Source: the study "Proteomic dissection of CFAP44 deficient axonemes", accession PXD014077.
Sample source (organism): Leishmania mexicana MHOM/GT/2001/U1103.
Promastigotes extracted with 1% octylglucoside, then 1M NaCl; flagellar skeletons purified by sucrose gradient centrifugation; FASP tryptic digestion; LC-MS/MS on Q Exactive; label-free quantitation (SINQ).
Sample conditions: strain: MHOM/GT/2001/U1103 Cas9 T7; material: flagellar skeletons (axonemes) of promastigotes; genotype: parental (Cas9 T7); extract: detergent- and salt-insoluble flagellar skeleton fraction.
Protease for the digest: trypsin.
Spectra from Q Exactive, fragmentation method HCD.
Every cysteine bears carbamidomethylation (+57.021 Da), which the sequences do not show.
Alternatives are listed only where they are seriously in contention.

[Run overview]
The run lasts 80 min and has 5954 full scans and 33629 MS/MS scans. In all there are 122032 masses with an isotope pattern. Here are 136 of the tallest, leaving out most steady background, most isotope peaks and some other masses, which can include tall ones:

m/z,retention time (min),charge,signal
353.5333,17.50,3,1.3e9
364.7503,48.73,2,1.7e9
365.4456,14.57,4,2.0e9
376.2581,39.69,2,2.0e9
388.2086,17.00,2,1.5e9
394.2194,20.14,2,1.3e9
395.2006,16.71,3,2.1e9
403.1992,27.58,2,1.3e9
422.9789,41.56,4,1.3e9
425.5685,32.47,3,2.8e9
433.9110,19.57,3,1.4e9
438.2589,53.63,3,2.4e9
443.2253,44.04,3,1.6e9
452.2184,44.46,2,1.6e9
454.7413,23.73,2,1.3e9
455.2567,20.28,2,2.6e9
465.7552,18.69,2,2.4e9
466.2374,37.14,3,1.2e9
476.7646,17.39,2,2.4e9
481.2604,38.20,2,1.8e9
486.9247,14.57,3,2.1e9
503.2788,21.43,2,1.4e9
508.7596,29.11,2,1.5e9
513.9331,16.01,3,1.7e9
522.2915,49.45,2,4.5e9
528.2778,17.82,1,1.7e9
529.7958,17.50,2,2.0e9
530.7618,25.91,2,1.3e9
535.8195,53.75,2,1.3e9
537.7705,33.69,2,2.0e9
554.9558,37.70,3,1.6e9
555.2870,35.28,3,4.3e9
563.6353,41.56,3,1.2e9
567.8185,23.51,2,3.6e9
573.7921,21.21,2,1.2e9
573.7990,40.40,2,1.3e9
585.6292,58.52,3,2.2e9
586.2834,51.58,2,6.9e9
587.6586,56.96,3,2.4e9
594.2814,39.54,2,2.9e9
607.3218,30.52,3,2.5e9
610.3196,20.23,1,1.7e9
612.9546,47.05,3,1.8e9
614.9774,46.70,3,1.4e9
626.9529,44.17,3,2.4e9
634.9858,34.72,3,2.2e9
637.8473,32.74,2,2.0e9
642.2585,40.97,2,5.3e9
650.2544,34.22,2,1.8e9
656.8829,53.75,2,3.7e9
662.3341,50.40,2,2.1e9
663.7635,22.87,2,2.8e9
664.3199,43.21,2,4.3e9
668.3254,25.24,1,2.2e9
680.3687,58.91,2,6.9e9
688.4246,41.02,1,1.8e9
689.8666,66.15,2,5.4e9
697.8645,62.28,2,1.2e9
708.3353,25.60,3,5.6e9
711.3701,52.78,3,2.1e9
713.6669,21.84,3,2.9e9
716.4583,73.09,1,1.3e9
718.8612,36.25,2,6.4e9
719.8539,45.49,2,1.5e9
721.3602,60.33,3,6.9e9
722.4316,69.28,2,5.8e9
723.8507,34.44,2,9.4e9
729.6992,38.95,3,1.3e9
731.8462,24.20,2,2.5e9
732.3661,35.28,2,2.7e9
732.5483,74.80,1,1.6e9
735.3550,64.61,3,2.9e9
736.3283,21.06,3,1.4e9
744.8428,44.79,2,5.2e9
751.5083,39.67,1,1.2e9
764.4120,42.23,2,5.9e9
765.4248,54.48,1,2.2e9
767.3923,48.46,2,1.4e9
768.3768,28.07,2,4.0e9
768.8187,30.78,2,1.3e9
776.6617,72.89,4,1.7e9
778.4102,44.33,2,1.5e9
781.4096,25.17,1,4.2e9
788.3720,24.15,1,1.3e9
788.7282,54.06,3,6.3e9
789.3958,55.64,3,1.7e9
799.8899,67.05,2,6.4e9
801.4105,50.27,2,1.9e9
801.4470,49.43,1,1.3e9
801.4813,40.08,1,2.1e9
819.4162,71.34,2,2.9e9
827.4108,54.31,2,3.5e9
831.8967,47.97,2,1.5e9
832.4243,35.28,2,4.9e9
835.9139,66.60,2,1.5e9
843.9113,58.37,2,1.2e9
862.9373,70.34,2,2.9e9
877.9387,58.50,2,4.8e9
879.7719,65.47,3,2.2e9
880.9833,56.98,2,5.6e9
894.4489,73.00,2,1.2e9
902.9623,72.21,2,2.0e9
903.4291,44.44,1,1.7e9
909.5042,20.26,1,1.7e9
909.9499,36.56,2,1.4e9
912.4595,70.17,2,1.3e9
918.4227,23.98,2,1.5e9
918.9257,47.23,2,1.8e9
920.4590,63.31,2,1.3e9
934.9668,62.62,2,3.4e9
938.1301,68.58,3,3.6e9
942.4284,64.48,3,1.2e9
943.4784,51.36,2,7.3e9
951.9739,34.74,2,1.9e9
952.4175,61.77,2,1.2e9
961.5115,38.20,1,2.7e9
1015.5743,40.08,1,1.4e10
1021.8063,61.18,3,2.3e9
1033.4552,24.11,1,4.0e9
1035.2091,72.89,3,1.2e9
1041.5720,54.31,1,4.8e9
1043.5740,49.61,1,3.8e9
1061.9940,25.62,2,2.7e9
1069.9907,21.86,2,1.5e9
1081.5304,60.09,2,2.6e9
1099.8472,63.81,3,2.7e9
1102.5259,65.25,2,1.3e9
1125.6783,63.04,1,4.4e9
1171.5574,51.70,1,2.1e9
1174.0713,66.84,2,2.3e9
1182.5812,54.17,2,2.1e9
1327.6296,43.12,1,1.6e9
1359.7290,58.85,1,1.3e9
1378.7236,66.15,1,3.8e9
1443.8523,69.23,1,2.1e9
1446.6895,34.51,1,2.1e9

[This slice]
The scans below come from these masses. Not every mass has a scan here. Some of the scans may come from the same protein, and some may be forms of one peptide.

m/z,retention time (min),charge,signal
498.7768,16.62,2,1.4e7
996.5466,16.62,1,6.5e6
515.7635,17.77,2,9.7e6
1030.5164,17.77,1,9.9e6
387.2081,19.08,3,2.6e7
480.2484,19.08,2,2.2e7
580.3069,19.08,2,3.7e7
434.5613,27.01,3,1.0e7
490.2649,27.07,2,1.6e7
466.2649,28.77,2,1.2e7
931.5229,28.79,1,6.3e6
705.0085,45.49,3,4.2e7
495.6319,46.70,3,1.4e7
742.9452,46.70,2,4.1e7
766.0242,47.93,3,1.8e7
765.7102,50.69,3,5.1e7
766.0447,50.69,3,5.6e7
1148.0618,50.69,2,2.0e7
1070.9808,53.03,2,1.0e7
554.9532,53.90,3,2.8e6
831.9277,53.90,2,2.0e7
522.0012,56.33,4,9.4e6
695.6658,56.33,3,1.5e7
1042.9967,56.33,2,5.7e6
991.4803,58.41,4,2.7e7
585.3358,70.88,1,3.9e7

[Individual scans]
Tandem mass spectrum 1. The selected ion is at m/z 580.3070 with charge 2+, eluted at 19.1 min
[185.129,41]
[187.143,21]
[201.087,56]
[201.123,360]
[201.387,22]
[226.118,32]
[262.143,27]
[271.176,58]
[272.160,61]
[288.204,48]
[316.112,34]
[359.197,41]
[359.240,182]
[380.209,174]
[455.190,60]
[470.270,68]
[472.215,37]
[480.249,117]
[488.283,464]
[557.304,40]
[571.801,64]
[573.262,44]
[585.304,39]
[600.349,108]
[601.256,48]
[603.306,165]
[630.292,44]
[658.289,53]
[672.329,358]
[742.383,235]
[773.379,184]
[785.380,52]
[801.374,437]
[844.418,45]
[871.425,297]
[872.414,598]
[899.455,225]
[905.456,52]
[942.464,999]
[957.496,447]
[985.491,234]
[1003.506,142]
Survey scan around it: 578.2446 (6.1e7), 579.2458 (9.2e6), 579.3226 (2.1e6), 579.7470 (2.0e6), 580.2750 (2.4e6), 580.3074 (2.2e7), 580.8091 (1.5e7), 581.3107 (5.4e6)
ID: SIAERDEAIR
Chance of being right: 99%
Source protein: Coiled-coil domain-containing protein 39 (LMXM_30_0230, E9B1H3)
Marked peaks: {"942.46": "y8-NH3", "872.41": "b8", "488.28": "y4", "957.50": "a9", "801.37": "b7", "201.12": "b2", "672.33": "b6", "871.43": "y7-NH3", "742.38": "y6-NH3", "985.49": "b9", "773.38": "a7", "359.24": "y3", "380.21": "y6²⁺", "603.31": "y5", "480.25": "y8²⁺", "470.27": "y4-H2O", "272.16": "b3", "271.18": "y2-NH3", "201.09": "internal AE", "288.20": "y2", "844.42": "a8", "185.13": "internal IA", "557.30": "b5", "585.30": "y5-H2O", "472.22": "internal AERD", "316.11": "internal DEA"}

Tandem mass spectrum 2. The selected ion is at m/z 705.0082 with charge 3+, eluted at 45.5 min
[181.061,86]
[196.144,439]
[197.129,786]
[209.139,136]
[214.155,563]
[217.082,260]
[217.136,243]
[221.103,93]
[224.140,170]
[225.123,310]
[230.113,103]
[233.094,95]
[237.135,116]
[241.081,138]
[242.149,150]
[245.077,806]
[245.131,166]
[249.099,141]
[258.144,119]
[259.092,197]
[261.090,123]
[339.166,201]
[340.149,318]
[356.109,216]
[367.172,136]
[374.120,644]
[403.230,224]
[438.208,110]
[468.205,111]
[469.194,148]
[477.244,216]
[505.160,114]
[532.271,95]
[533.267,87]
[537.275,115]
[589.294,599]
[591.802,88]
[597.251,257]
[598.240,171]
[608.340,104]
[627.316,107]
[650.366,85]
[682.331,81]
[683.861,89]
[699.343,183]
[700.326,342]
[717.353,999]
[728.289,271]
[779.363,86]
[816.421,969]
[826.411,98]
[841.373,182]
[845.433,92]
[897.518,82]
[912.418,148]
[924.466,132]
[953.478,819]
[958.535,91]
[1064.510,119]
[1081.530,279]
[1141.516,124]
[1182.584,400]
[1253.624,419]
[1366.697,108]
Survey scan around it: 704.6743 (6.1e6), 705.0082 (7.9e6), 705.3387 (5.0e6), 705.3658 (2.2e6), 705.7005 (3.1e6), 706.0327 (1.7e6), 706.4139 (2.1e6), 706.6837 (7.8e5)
ID: QLDEEMLATQHVQGELDR via the M+1 peak
Chance of being right: 99%
Source protein: Coiled-coil domain-containing protein 39 (LMXM_30_0230, E9B1H3)
Marked peaks: {"717.35": "y6", "816.42": "y7", "953.48": "y8", "245.08": "internal DE", "374.12": "internal DEE", "589.29": "y5", "214.16": "a2", "1253.62": "y11", "1182.58": "y10", "700.33": "y6-NH3", "340.15": "b3-NH3", "225.12": "b2-NH3", "1081.53": "y9", "728.29": "b6-H2O", "217.08": "internal DE-CO", "597.25": "b5-H2O", "217.14": "internal ML-CO", "403.23": "y3", "477.24": "y8²⁺", "356.11": "internal DEE-H2O", "339.17": "b3-H2O", "259.09": "internal EE", "699.34": "y6-H2O", "841.37": "b7-H2O", "598.24": "b5-NH3", "224.14": "b2-H2O", "245.13": "internal ML", "242.15": "b2", "912.42": "b8-H2O", "469.19": "b4-NH3", "241.08": "internal EE-H2O", "367.17": "internal TQH", "209.14": "internal HV-CO", "1141.52": "b10-H2O", "261.09": "internal EM", "1064.51": "y9-NH3", "237.14": "internal HV", "505.16": "internal DEEM", "468.21": "b4-H2O", "438.21": "internal ATQH", "1366.70": "y12", "627.32": "y11²⁺", "230.11": "internal TQ", "233.09": "internal EM-CO", "532.27": "y4", "683.86": "y12²⁺", "591.80": "y10²⁺"}

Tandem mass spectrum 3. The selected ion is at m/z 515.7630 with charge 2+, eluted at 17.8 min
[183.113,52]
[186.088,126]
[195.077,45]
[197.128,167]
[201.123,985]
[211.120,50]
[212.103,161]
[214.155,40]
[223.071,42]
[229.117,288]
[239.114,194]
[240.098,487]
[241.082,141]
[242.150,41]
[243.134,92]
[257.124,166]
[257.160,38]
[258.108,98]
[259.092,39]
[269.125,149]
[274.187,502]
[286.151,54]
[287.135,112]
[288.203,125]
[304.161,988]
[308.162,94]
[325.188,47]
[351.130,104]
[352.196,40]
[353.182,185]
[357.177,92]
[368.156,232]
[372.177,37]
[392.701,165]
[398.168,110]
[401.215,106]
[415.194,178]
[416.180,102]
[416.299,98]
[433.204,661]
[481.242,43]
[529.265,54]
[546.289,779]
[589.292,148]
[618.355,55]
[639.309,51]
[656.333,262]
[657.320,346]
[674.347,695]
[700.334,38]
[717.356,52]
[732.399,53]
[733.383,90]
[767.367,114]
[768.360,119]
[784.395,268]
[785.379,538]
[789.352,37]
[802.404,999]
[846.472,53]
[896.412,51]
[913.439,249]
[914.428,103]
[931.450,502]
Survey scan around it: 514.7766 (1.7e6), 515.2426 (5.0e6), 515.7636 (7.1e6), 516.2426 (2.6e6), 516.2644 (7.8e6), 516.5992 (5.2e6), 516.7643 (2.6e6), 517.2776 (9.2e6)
ID: VEQQLEER
Chance of being right: 99%
Source protein: Coiled-coil domain-containing protein 39 (LMXM_30_0230, E9B1H3)
Marked peaks: {"802.40": "y6", "304.16": "y2", "201.12": "a2", "546.29": "y4", "674.35": "y5", "433.20": "y3", "785.38": "y6-NH3", "931.45": "y7", "240.10": "internal EQ-H2O", "657.32": "y5-NH3", "229.12": "b2", "784.40": "y6-H2O", "656.33": "y5-H2O", "913.44": "y7-H2O", "415.19": "y3-H2O", "257.12": "internal QQ", "392.70": "y6-H2O²⁺", "241.08": "internal EE-H2O", "287.14": "y2-NH3", "914.43": "y7-NH3", "416.18": "y3-NH3", "258.11": "internal EQ", "357.18": "b3", "243.13": "internal LE", "286.15": "y2-H2O", "529.27": "y4-NH3", "242.15": "internal QL", "214.16": "internal QL-CO", "259.09": "internal EE", "372.18": "internal LEE"}

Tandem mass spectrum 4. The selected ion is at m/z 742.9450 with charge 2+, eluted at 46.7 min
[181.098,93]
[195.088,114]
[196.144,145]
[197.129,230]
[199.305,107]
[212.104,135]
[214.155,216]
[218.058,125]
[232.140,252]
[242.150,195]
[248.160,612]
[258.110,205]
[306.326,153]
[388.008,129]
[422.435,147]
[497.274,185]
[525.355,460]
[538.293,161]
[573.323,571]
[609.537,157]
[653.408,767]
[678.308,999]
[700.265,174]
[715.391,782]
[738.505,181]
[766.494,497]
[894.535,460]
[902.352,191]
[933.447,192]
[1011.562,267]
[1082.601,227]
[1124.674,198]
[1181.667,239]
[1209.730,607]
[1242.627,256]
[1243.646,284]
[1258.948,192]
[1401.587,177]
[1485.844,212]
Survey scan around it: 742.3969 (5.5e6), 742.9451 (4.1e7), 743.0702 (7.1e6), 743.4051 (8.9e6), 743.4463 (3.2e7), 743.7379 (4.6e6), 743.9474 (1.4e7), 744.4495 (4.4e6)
ID: RAAILQLQETITK
Chance of being right: 90%
Source protein: Coiled-coil domain-containing protein 39 (LMXM_30_0230, E9B1H3)
Marked peaks: {"653.41": "b6", "248.16": "y2", "573.32": "y5-H2O", "766.49": "b7", "525.36": "b5"}
Probable second peptide in the scan: LRQQLAATEAVIASSDPTVEK, charge 3, m/z 743.07; its peaks: y9 933.45, b9 1011.56, b10 1082.60, b11 1181.67

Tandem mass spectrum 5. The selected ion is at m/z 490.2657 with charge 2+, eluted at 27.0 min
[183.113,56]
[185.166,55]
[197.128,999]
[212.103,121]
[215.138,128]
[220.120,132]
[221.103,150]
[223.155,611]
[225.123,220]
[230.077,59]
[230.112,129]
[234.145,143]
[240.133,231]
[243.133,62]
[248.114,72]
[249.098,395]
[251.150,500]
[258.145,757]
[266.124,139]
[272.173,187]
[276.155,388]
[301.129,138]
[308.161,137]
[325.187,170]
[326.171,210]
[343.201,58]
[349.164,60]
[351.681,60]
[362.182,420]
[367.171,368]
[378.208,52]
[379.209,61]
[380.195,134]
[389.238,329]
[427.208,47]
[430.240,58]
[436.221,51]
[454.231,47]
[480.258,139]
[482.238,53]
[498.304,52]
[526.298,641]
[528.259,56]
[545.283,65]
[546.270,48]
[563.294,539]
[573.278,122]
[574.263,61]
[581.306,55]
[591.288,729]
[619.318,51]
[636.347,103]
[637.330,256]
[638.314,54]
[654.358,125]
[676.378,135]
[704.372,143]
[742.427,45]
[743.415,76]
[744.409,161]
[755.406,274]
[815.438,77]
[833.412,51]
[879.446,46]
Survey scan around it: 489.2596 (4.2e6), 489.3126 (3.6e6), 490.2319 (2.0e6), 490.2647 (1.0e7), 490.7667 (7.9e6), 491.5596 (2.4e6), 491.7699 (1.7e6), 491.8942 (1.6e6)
ID: [-17.0265]-QLTQHIEK
Chance of being right: 99%
Source protein: Coiled-coil domain-containing protein 39 (LMXM_30_0230, E9B1H3)
Marked peaks: {"197.13": "a2", "258.15": "y2-H2O", "591.29": "b5", "526.30": "y4", "223.16": "internal HI-CO", "563.29": "a5", "251.15": "internal HI", "362.18": "internal HIE-H2O", "276.16": "y2", "367.17": "internal TQH", "389.24": "y3", "755.41": "y6", "637.33": "y5-NH3", "225.12": "b2", "326.17": "b3", "704.37": "b6", "266.12": "internal QH", "480.26": "internal LTQH", "308.16": "b3-H2O", "676.38": "a6", "380.20": "internal HIE", "230.11": "internal TQ", "215.14": "internal LT", "654.36": "y5", "573.28": "b5-H2O", "212.10": "internal TQ-H2O", "636.35": "y5-H2O", "243.13": "internal IE", "574.26": "b5-NH3", "379.21": "internal QHI", "349.16": "internal TQH-H2O", "378.21": "y6²⁺", "833.41": "b7", "436.22": "b4-H2O", "454.23": "b4"}

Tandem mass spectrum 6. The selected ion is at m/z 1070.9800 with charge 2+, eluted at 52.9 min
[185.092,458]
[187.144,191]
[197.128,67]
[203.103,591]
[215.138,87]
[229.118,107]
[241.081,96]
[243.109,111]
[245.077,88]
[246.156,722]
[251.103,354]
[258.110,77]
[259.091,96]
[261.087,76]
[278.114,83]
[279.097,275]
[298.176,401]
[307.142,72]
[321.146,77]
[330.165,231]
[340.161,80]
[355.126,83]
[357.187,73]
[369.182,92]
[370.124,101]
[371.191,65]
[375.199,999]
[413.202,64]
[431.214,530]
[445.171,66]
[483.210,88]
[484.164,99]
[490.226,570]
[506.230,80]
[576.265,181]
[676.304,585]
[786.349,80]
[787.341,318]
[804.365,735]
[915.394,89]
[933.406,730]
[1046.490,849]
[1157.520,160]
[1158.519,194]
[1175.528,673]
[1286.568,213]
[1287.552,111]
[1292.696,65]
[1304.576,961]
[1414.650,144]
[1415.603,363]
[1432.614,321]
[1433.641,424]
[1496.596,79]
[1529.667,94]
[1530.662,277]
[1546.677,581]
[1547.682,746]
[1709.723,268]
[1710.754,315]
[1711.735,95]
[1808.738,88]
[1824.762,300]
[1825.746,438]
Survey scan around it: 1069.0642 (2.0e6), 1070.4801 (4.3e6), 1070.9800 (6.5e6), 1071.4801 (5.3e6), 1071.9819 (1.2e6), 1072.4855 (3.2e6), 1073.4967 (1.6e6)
ID: TTLDYNQEELEQWDEAR via the M+1 peak
Chance of being right: 99%
Source protein: Coiled-coil domain-containing protein 39 (LMXM_30_0230, E9B1H3)
Marked peaks: {"375.20": "y3", "1304.58": "y10", "1046.49": "y8", "1547.68": "y12 13C", "804.37": "y6", "933.41": "y7", "246.16": "y2", "1175.53": "y9", "203.10": "b2", "676.30": "y5", "1546.68": "y12", "490.23": "y4", "431.21": "b4", "185.09": "b2-H2O", "298.18": "b3-H2O", "1415.60": "y11-NH3", "251.10": "internal DY-CO", "787.34": "y6-NH3", "1824.76": "y14", "279.10": "internal DY", "330.17": "internal TLD", "1286.57": "y10-H2O", "1158.52": "y9-H2O 13C", "187.14": "internal TL-CO", "576.27": "b5-H2O", "1157.52": "y9-H2O", "243.11": "internal NQ", "1287.55": "y10-NH3", "229.12": "internal LD", "259.09": "internal EE", "241.08": "internal EE-H2O", "915.39": "y7-H2O", "245.08": "internal DE", "215.14": "internal TL", "278.11": "internal YN", "786.35": "y6-H2O", "258.11": "internal QE", "357.19": "y3-H2O", "197.13": "internal TL-H2O", "371.19": "internal LEQ", "413.20": "b4-H2O"}

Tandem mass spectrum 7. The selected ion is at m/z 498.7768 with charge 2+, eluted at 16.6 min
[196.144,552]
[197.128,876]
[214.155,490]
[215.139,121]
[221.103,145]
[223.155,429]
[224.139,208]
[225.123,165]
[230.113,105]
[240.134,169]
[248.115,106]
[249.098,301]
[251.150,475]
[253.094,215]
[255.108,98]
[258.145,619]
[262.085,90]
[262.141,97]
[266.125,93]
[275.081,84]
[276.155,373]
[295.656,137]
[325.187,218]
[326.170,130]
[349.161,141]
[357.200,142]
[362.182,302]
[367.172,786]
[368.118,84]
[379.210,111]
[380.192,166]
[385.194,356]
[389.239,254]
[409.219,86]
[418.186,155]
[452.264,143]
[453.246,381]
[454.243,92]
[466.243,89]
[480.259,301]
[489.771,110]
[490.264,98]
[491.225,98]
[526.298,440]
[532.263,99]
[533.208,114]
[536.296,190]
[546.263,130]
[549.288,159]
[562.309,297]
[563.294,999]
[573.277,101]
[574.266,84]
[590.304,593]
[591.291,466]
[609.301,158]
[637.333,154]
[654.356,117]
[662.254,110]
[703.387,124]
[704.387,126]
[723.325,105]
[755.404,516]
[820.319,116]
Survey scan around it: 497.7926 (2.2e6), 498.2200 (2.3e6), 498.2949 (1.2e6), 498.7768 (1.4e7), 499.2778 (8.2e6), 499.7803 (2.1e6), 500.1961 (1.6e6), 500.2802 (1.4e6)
Against scan 5, this peptide measures about 17.02 Da heavier. Recurring here: that scan's y2, y3, y4, y5 and y6.
ID: QLTQHIEK
Chance of being right: 99%
Source protein: Coiled-coil domain-containing protein 39 (LMXM_30_0230, E9B1H3)
Marked peaks: {"367.17": "internal TQH", "258.15": "y2-H2O", "590.30": "b5-H2O", "755.40": "y6", "214.16": "a2", "591.29": "b5-NH3", "526.30": "y4", "453.25": "b4-H2O", "276.16": "y2", "362.18": "internal HIE-H2O", "480.26": "internal LTQH", "389.24": "y3", "325.19": "b3-H2O", "224.14": "b2-H2O", "380.19": "internal HIE", "225.12": "b2-NH3", "637.33": "y5-NH3", "349.16": "internal TQH-H2O", "295.66": "b5-H2O²⁺", "326.17": "b3-NH3", "703.39": "b6-H2O", "654.36": "y5", "379.21": "internal QHI", "489.77": "prec-H2O²⁺", "490.26": "prec-NH3²⁺"}
Probable second peptide in the scan: GNTCPGYAR, charge 2, m/z 498.22; its peaks: y3 409.22, y4 466.24, y5 563.29, y6 723.33

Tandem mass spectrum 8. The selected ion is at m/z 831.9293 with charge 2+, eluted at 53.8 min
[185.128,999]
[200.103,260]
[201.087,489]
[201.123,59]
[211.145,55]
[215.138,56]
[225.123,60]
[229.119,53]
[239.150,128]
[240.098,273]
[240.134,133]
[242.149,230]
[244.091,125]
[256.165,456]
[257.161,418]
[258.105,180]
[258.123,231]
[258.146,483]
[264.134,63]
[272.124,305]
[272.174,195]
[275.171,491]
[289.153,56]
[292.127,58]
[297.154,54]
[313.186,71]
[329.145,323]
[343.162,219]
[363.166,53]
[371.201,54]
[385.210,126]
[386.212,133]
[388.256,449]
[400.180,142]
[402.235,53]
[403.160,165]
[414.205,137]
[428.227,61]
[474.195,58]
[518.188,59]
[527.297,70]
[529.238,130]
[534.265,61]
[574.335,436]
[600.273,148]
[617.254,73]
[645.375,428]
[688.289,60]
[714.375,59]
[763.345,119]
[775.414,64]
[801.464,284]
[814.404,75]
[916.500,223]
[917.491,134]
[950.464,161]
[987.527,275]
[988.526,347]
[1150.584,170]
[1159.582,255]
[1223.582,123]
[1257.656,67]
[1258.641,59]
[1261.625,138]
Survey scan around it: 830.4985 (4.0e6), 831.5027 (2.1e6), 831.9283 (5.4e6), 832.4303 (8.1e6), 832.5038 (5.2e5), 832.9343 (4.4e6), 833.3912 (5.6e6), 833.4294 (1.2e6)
ID: IAAEQYADGVAWIQK
Chance of being right: 99%
Source protein: Coiled-coil domain-containing protein 39 (LMXM_30_0230, E9B1H3)
Marked peaks: {"185.13": "b2", "275.17": "y2", "201.09": "internal AE", "258.15": "y2-NH3", "256.17": "b3", "388.26": "y3", "574.34": "y4", "645.38": "y5", "257.16": "y2-H2O", "329.15": "internal AEQ", "272.12": "internal AAE", "801.46": "y7", "987.53": "y9", "258.12": "internal AW", "242.15": "internal IQ", "916.50": "y8", "343.16": "internal ADGV", "1150.58": "y10", "400.18": "internal AAEQ", "1261.63": "y11-NH3", "385.21": "b4", "244.09": "internal ADG", "264.13": "internal QY-CO", "428.23": "internal WIQ", "292.13": "internal QY", "363.17": "internal QYA"}

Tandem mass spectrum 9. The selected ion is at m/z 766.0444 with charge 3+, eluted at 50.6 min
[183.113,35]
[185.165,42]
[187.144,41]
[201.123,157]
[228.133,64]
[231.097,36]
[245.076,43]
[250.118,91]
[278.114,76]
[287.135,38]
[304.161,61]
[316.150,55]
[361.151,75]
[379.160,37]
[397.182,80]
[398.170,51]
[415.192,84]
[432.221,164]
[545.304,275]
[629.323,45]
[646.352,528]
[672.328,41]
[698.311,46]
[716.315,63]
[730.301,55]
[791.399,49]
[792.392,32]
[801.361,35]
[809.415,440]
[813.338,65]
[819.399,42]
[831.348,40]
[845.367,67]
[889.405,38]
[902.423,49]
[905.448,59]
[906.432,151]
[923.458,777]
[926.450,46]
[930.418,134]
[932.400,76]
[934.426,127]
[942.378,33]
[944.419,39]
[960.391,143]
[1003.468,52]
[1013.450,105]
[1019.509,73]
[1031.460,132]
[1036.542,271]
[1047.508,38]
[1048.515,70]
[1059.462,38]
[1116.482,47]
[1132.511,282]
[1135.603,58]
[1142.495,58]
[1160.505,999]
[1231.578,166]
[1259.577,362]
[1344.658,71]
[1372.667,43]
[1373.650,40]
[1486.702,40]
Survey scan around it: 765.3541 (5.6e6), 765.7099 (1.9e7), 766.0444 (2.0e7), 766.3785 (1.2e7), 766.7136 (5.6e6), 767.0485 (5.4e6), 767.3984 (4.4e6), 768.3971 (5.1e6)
ID: SLDEAREETEVINYTIQER via the M+1 peak
Chance of being right: 99%
Source protein: Coiled-coil domain-containing protein 39 (LMXM_30_0230, E9B1H3)
Marked peaks: {"1160.51": "b10", "923.46": "y7", "646.35": "y5", "809.42": "y6", "1259.58": "b11", "1132.51": "a10", "545.30": "y4", "1036.54": "y8", "1231.58": "a11", "432.22": "y3", "201.12": "b2", "906.43": "y7-NH3", "930.42": "b8", "1031.46": "b9", "1013.45": "b9-H2O", "250.12": "internal NY-CO", "415.19": "y3-NH3", "278.11": "internal NY", "361.15": "internal NYT-H2O", "1019.51": "y8-NH3", "1344.66": "a12", "228.13": "internal IN", "304.16": "y2", "905.45": "y7-H2O", "1142.50": "b10-H2O", "1135.60": "y9", "316.15": "b3", "1003.47": "a9", "902.42": "a8", "791.40": "y6-H2O", "629.32": "y5-NH3", "245.08": "internal DE", "1372.67": "b12", "672.33": "b6", "1486.70": "b13", "287.14": "y2-NH3", "379.16": "internal NYT", "231.10": "internal ET", "183.11": "b2-H2O", "792.39": "y6-NH3"}

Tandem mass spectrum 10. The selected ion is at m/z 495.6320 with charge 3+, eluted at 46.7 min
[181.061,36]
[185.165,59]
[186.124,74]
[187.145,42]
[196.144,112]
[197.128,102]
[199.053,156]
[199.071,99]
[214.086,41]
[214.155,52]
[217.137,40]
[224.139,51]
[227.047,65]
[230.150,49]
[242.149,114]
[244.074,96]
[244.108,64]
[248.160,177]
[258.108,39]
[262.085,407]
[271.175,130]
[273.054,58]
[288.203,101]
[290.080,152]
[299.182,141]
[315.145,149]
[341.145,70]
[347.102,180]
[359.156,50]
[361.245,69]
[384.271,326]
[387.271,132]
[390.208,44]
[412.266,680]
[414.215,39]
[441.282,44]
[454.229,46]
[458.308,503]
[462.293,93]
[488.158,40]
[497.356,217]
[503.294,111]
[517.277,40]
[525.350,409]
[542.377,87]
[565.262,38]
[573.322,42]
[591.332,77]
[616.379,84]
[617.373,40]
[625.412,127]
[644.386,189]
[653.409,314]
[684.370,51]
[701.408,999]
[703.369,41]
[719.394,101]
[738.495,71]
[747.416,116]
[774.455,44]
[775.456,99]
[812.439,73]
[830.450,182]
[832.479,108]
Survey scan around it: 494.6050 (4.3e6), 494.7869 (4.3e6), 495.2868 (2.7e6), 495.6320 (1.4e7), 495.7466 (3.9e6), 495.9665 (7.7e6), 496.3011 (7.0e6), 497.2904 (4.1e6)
Same neutral mass as scan 4, in a different charge state and at about the same time. Recurring here: scan 4's b5, b6 and y2.
ID: RAAILQLQETITK
Chance of being right: 99%
Source protein: Coiled-coil domain-containing protein 39 (LMXM_30_0230, E9B1H3)
Marked peaks: {"412.27": "b4", "525.35": "b5", "384.27": "a4", "653.41": "b6", "497.36": "a5", "248.16": "y2", "299.18": "b3", "625.41": "a6", "503.29": "b9-H2O²⁺", "832.48": "y7", "719.39": "y6", "462.29": "y4", "591.33": "y5", "341.15": "internal QET-H2O", "361.25": "y3", "359.16": "internal QET", "230.15": "y2-H2O", "573.32": "y5-H2O"}
Probable second peptide in the scan: CEGWAVLR, charge 2, m/z 495.75; its peaks: y2 288.20, b2 290.08, b3 347.10, y3 387.27, y4 458.31, y5 644.39, y6 701.41, y7 830.45

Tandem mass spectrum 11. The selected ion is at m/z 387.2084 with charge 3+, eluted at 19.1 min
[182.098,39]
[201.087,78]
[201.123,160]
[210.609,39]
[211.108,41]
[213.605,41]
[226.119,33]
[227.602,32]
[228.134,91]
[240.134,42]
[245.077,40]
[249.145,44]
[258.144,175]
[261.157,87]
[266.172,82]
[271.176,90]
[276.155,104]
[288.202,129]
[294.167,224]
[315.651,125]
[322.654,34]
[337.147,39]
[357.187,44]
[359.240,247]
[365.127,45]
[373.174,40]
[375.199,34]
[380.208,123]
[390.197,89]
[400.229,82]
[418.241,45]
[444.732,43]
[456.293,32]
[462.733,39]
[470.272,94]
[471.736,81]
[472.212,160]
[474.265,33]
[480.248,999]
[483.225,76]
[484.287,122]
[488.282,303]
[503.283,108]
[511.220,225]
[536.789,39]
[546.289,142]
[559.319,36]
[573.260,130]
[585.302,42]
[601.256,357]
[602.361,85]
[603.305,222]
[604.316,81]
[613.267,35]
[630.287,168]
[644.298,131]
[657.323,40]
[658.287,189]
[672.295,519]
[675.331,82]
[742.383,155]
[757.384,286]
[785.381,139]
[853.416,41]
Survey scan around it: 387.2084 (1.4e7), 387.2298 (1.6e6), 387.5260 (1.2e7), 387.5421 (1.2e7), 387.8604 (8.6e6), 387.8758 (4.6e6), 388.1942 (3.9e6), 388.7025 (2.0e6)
Same neutral mass as scan 1, in a different charge state and at about the same time. Shared peaks include that scan's b2, y2, y3, y4, y5, y6²⁺ and y8²⁺.
ID: SIAERDEAIR
Chance of being right: 99%
Source protein: Coiled-coil domain-containing protein 39 (LMXM_30_0230, E9B1H3)
Marked peaks: {"480.25": "y8²⁺", "488.28": "y4", "359.24": "y3", "603.31": "y5", "201.12": "b2", "472.21": "internal AERD", "742.38": "y6-NH3", "288.20": "y2", "380.21": "y6²⁺", "470.27": "y4-H2O", "271.18": "y2-NH3", "471.74": "y8-NH3²⁺", "357.19": "internal AER", "444.73": "y7²⁺", "585.30": "y5-H2O", "536.79": "y9²⁺"}
Probable second peptide in the scan: RHCGFLNEK, charge 3, m/z 387.53; its peaks: y2 276.16, b2 294.17, y3 390.20, y4 503.28, b4 511.22, b5 658.29

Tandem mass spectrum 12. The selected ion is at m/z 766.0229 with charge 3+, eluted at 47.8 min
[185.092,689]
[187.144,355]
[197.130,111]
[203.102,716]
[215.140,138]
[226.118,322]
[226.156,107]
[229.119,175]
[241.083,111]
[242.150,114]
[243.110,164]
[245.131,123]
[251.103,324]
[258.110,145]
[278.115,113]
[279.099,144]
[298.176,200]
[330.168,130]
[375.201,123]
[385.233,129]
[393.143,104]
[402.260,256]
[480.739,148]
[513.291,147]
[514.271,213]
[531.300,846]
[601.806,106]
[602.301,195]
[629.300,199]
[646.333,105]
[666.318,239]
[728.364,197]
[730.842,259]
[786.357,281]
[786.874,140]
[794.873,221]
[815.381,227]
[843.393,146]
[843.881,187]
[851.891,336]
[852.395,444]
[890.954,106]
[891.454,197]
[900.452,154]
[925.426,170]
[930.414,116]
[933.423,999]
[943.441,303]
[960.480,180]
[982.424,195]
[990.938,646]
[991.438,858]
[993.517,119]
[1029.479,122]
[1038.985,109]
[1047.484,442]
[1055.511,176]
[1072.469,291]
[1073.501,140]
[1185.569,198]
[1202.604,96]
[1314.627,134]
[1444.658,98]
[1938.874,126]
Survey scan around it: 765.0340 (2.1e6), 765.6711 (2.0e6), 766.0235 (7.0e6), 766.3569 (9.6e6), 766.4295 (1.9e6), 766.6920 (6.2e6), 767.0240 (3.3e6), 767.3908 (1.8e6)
ID: TTLDYNQEELEQWDEARR
Chance of being right: 99%
Source protein: Coiled-coil domain-containing protein 39 (LMXM_30_0230, E9B1H3)
Marked peaks: {"933.42": "y14²⁺", "991.44": "y15²⁺ 13C", "531.30": "y4", "203.10": "b2", "185.09": "b2-H2O", "990.94": "y15²⁺", "852.40": "y13²⁺ 13C", "1047.48": "y16²⁺", "187.14": "internal TL-CO", "851.89": "y13²⁺", "251.10": "internal DY-CO", "943.44": "y7-NH3", "1072.47": "y8-NH3", "786.36": "y12-NH3²⁺", "730.84": "y11²⁺", "402.26": "y3", "666.32": "y10²⁺", "815.38": "y6-NH3", "794.87": "y12²⁺", "514.27": "y4-NH3", "298.18": "b3-H2O", "629.30": "y5-NH3", "1185.57": "y9-NH3", "982.42": "y15-NH3²⁺", "960.48": "y7", "229.12": "internal LD", "243.11": "internal NQ", "480.74": "y7²⁺", "513.29": "y4-H2O", "843.39": "y13-NH3²⁺", "258.11": "internal QE", "279.10": "internal DY", "215.14": "internal TL", "1314.63": "y10-NH3", "330.17": "internal TLD", "385.23": "y3-NH3", "278.12": "internal YN", "197.13": "internal TL-H2O", "1038.99": "y16-NH3²⁺", "601.81": "y9²⁺", "646.33": "y5", "393.14": "internal DYN", "1202.60": "y9"}

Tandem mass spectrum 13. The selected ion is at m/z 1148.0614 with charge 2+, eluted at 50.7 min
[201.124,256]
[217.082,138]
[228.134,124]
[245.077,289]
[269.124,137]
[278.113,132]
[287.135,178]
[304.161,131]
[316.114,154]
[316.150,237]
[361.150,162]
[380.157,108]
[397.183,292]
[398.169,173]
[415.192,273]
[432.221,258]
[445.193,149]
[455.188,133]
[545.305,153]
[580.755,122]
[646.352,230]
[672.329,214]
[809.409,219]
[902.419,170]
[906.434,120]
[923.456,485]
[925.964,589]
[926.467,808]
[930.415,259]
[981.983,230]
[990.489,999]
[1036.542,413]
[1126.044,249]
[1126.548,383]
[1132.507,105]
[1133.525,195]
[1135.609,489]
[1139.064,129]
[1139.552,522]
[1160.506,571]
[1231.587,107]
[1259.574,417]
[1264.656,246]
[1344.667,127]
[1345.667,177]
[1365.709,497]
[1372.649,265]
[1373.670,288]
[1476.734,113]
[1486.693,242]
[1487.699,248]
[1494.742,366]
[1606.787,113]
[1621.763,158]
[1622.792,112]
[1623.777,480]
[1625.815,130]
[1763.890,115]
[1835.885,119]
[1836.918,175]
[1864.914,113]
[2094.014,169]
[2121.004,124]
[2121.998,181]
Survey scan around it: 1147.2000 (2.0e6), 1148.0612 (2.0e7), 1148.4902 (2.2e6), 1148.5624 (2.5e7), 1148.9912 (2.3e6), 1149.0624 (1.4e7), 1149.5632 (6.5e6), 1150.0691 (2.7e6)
ID: SLDEAREETEVINYTIQER
Chance of being right: 99%
Source protein: Coiled-coil domain-containing protein 39 (LMXM_30_0230, E9B1H3)
Marked peaks: {"990.49": "y16²⁺", "926.47": "y15²⁺ 13C", "925.96": "y15²⁺", "1160.51": "b10", "1139.55": "prec-NH3²⁺", "1365.71": "y11", "1135.61": "y9", "923.46": "y7", "1623.78": "y13", "1259.57": "b11", "1036.54": "y8", "1494.74": "y12", "245.08": "internal DE", "415.19": "y3-NH3", "1372.65": "b12", "930.42": "b8", "432.22": "y3", "201.12": "b2", "1487.70": "b13 13C", "1264.66": "y10", "1486.69": "b13", "316.15": "b3", "646.35": "y5", "981.98": "y16-NH3²⁺", "809.41": "y6", "672.33": "b6", "2122.00": "b18 13C", "287.14": "y2-NH3", "1345.67": "a12 13C", "902.42": "a8", "316.11": "internal DEA", "545.31": "y4", "445.19": "b4", "217.08": "internal DE-CO", "278.11": "internal NY", "304.16": "y2", "1139.06": "prec-H2O²⁺", "1344.67": "a12", "2121.00": "b18", "228.13": "internal IN", "580.76": "b10²⁺", "906.43": "y7-NH3", "1476.73": "y12-H2O", "1231.59": "a11", "1132.51": "a10"}

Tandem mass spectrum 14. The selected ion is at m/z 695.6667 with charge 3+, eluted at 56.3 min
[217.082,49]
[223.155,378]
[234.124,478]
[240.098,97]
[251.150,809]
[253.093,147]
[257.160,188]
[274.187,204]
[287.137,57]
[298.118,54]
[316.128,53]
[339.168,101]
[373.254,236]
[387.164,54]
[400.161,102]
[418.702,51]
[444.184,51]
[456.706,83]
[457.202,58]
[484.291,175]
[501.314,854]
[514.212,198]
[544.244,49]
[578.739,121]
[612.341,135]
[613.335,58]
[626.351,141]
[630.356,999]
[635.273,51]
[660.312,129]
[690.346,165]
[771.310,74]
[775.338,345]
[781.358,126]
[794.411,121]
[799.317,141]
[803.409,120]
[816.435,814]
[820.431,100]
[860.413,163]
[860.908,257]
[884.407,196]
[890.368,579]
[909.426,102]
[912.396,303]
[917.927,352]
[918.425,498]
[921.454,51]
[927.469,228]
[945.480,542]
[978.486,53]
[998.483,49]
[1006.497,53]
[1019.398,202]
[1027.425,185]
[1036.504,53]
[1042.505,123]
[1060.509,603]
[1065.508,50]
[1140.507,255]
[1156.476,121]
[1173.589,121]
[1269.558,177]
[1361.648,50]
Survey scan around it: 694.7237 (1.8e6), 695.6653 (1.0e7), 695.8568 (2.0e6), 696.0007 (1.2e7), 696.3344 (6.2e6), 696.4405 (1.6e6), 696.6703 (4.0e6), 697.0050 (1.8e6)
ID: LHDDRSGMLDEWEQVVR
Chance of being right: 99%
Source protein: Coiled-coil domain-containing protein 39 (LMXM_30_0230, E9B1H3)
Marked peaks: {"630.36": "y5", "501.31": "y4", "816.44": "y6", "251.15": "b2", "1060.51": "y8", "945.48": "y7", "918.43": "y15²⁺ 13C", "223.16": "a2", "917.93": "y15²⁺", "912.40": "b8", "860.91": "y14²⁺ 13C", "1140.51": "b10", "373.25": "y3", "927.47": "y7-H2O", "274.19": "y2", "884.41": "a8", "257.16": "y2-NH3", "1269.56": "b11", "484.29": "y4-NH3", "860.41": "y14²⁺", "253.09": "internal HD", "612.34": "y5-H2O", "781.36": "b7", "1042.51": "y8-H2O", "1173.59": "y9", "456.71": "b8²⁺", "613.34": "y5-NH3", "298.12": "internal EW-H2O", "387.16": "internal DDR", "316.13": "internal EW", "444.18": "internal WEQ", "635.27": "b11²⁺", "1361.65": "y11"}

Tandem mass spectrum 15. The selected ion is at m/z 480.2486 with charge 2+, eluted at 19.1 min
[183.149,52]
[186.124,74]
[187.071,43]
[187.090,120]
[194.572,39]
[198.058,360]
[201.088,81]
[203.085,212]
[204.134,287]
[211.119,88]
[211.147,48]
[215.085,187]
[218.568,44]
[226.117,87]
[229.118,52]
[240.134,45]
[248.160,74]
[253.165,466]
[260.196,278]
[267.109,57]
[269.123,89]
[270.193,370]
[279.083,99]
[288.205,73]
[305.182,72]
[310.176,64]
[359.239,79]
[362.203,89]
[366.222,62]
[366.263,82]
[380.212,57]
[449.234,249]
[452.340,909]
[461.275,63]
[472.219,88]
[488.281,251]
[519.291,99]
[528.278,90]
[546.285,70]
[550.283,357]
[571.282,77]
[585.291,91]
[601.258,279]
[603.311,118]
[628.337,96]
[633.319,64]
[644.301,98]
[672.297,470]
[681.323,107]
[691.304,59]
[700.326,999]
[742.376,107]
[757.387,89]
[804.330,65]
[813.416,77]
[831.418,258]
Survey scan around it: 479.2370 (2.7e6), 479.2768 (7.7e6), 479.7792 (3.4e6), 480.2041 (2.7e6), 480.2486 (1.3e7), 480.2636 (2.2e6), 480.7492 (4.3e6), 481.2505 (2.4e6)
Against scan 1, the neutral mass is about 200.12 Da lighter. The two peak together, so the shorter may have broken off the longer in the ion source. Recurring here: scan 1's y2, y3, y4, y5 and y6²⁺. Moved by the same mass: scan 1's b6 to 472.22 (b4 here), b7 to 601.26 (b5 here), b8 to 672.30 (b6 here).
ID: AERDEAIR
Chance of being right: 98%
Source protein: Coiled-coil domain-containing protein 39 (LMXM_30_0230, E9B1H3)
Marked peaks: {"672.30": "b6", "270.19": "y2-H2O", "601.26": "b5", "488.28": "y4", "603.31": "y5", "742.38": "y6-NH3", "644.30": "a6", "585.29": "y5-H2O", "472.22": "b4", "201.09": "b2", "359.24": "y3", "288.21": "y2", "380.21": "y6²⁺"}

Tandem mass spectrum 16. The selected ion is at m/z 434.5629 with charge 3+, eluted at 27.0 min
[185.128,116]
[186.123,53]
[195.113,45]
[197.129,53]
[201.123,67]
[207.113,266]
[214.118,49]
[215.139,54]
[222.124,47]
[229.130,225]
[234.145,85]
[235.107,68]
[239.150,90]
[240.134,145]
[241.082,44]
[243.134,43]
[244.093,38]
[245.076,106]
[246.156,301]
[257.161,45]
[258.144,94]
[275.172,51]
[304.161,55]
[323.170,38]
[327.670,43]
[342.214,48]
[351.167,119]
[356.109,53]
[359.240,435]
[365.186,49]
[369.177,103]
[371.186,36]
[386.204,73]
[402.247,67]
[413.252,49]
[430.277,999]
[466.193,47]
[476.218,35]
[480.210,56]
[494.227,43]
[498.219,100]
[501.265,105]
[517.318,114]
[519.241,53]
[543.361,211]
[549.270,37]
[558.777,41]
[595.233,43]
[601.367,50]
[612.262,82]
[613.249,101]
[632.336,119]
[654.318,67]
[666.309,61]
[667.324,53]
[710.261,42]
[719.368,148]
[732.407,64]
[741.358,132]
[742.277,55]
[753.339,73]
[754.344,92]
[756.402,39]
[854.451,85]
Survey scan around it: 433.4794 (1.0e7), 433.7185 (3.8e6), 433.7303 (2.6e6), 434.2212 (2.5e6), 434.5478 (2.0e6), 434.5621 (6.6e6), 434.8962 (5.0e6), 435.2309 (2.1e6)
ID: QKEEDELAIAR
Chance of being right: 99%
Source protein: Coiled-coil domain-containing protein 39 (LMXM_30_0230, E9B1H3)
Marked peaks: {"430.28": "y4", "359.24": "y3", "246.16": "y2", "229.13": "y2-NH3", "543.36": "y5", "240.13": "b2-NH3", "185.13": "internal LA", "245.08": "internal ED", "369.18": "b3-NH3", "613.25": "b5-NH3", "498.22": "b4-NH3", "258.14": "internal KE", "239.15": "b2-H2O", "612.26": "b5-H2O", "386.20": "b3", "215.14": "internal EL-CO", "413.25": "y4-NH3", "342.21": "y3-NH3", "257.16": "b2", "243.13": "internal EL"}

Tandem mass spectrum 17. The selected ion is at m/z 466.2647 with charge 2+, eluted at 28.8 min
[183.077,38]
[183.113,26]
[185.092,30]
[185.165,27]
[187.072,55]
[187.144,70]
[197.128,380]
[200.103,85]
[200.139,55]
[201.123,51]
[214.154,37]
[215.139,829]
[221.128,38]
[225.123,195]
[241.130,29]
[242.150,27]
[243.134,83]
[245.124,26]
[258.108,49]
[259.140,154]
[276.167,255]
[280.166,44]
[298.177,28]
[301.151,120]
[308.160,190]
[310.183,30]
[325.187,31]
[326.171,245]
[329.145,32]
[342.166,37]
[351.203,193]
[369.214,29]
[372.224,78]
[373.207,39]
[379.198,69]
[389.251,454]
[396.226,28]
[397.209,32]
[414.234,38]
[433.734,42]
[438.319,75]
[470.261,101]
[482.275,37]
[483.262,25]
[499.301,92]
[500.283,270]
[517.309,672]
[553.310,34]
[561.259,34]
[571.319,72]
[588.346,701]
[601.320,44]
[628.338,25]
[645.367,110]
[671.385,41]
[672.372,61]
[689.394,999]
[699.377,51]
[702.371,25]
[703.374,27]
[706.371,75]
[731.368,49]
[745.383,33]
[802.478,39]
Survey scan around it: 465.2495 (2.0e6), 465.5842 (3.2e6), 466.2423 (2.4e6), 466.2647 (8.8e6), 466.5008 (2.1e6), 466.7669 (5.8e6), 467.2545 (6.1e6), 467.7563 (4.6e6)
ID: ELTAQLTR
Chance of being right: 99%
Source protein: Coiled-coil domain-containing protein 39 (LMXM_30_0230, E9B1H3)
Marked peaks: {"689.39": "y6", "215.14": "a2", "588.35": "y5", "517.31": "y4", "389.25": "y3", "500.28": "y4-NH3", "276.17": "y2", "326.17": "b3-H2O", "225.12": "b2-H2O", "259.14": "y2-NH3", "301.15": "internal TAQ", "499.30": "y4-H2O", "200.10": "internal AQ", "243.13": "b2", "372.22": "y3-NH3", "571.32": "y5-NH3", "672.37": "y6-NH3", "671.39": "y6-H2O", "802.48": "y7", "414.23": "internal LTAQ", "214.15": "internal QL-CO", "397.21": "b4-H2O", "242.15": "internal QL"}

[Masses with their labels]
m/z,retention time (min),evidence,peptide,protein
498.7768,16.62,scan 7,QLTQHIEK,Coiled-coil domain-containing protein 39 (E9B1H3)
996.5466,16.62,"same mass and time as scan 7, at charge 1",QLTQHIEK,Coiled-coil domain-containing protein 39 (E9B1H3)
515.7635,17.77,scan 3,VEQQLEER,Coiled-coil domain-containing protein 39 (E9B1H3)
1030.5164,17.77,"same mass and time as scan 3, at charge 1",VEQQLEER,Coiled-coil domain-containing protein 39 (E9B1H3)
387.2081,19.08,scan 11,SIAERDEAIR,Coiled-coil domain-containing protein 39 (E9B1H3)
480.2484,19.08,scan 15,AERDEAIR,Coiled-coil domain-containing protein 39 (E9B1H3)
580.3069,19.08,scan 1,SIAERDEAIR,Coiled-coil domain-containing protein 39 (E9B1H3)
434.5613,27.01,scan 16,QKEEDELAIAR,Coiled-coil domain-containing protein 39 (E9B1H3)
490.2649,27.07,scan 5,[-17.0265]-QLTQHIEK,Coiled-coil domain-containing protein 39 (E9B1H3)
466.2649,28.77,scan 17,ELTAQLTR,Coiled-coil domain-containing protein 39 (E9B1H3)
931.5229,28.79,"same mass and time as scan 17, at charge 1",ELTAQLTR,Coiled-coil domain-containing protein 39 (E9B1H3)
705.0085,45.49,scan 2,QLDEEMLATQHVQGELDR via the M+1 peak,Coiled-coil domain-containing protein 39 (E9B1H3)
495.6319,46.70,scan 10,RAAILQLQETITK,Coiled-coil domain-containing protein 39 (E9B1H3)
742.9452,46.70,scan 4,RAAILQLQETITK,Coiled-coil domain-containing protein 39 (E9B1H3)
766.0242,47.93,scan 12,TTLDYNQEELEQWDEARR,Coiled-coil domain-containing protein 39 (E9B1H3)
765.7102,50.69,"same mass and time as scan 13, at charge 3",SLDEAREETEVINYTIQER,Coiled-coil domain-containing protein 39 (E9B1H3)
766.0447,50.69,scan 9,SLDEAREETEVINYTIQER via the M+1 peak,Coiled-coil domain-containing protein 39 (E9B1H3)
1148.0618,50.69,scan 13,SLDEAREETEVINYTIQER,Coiled-coil domain-containing protein 39 (E9B1H3)
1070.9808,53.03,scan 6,TTLDYNQEELEQWDEAR via the M+1 peak,Coiled-coil domain-containing protein 39 (E9B1H3)
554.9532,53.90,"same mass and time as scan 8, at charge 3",IAAEQYADGVAWIQK,Coiled-coil domain-containing protein 39 (E9B1H3)
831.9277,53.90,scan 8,IAAEQYADGVAWIQK,Coiled-coil domain-containing protein 39 (E9B1H3)
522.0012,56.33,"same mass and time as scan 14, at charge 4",LHDDRSGMLDEWEQVVR,Coiled-coil domain-containing protein 39 (E9B1H3)
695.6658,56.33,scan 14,LHDDRSGMLDEWEQVVR,Coiled-coil domain-containing protein 39 (E9B1H3)
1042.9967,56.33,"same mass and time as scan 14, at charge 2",LHDDRSGMLDEWEQVVR,Coiled-coil domain-containing protein 39 (E9B1H3)
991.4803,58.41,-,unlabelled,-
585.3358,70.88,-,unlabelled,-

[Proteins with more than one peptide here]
- Scans 1, 2, 3, 4, 5, 6, 7, 8, 9, 10, 11, 12, 13, 14, 15, 16 and 17: 13 peptides of Coiled-coil domain-containing protein 39 (LMXM_30_0230, E9B1H3). These scans cover residues 24-39, 132-160, 171-178, 189-206, 214-255, 266-284 and 324-336 of its 859 residues.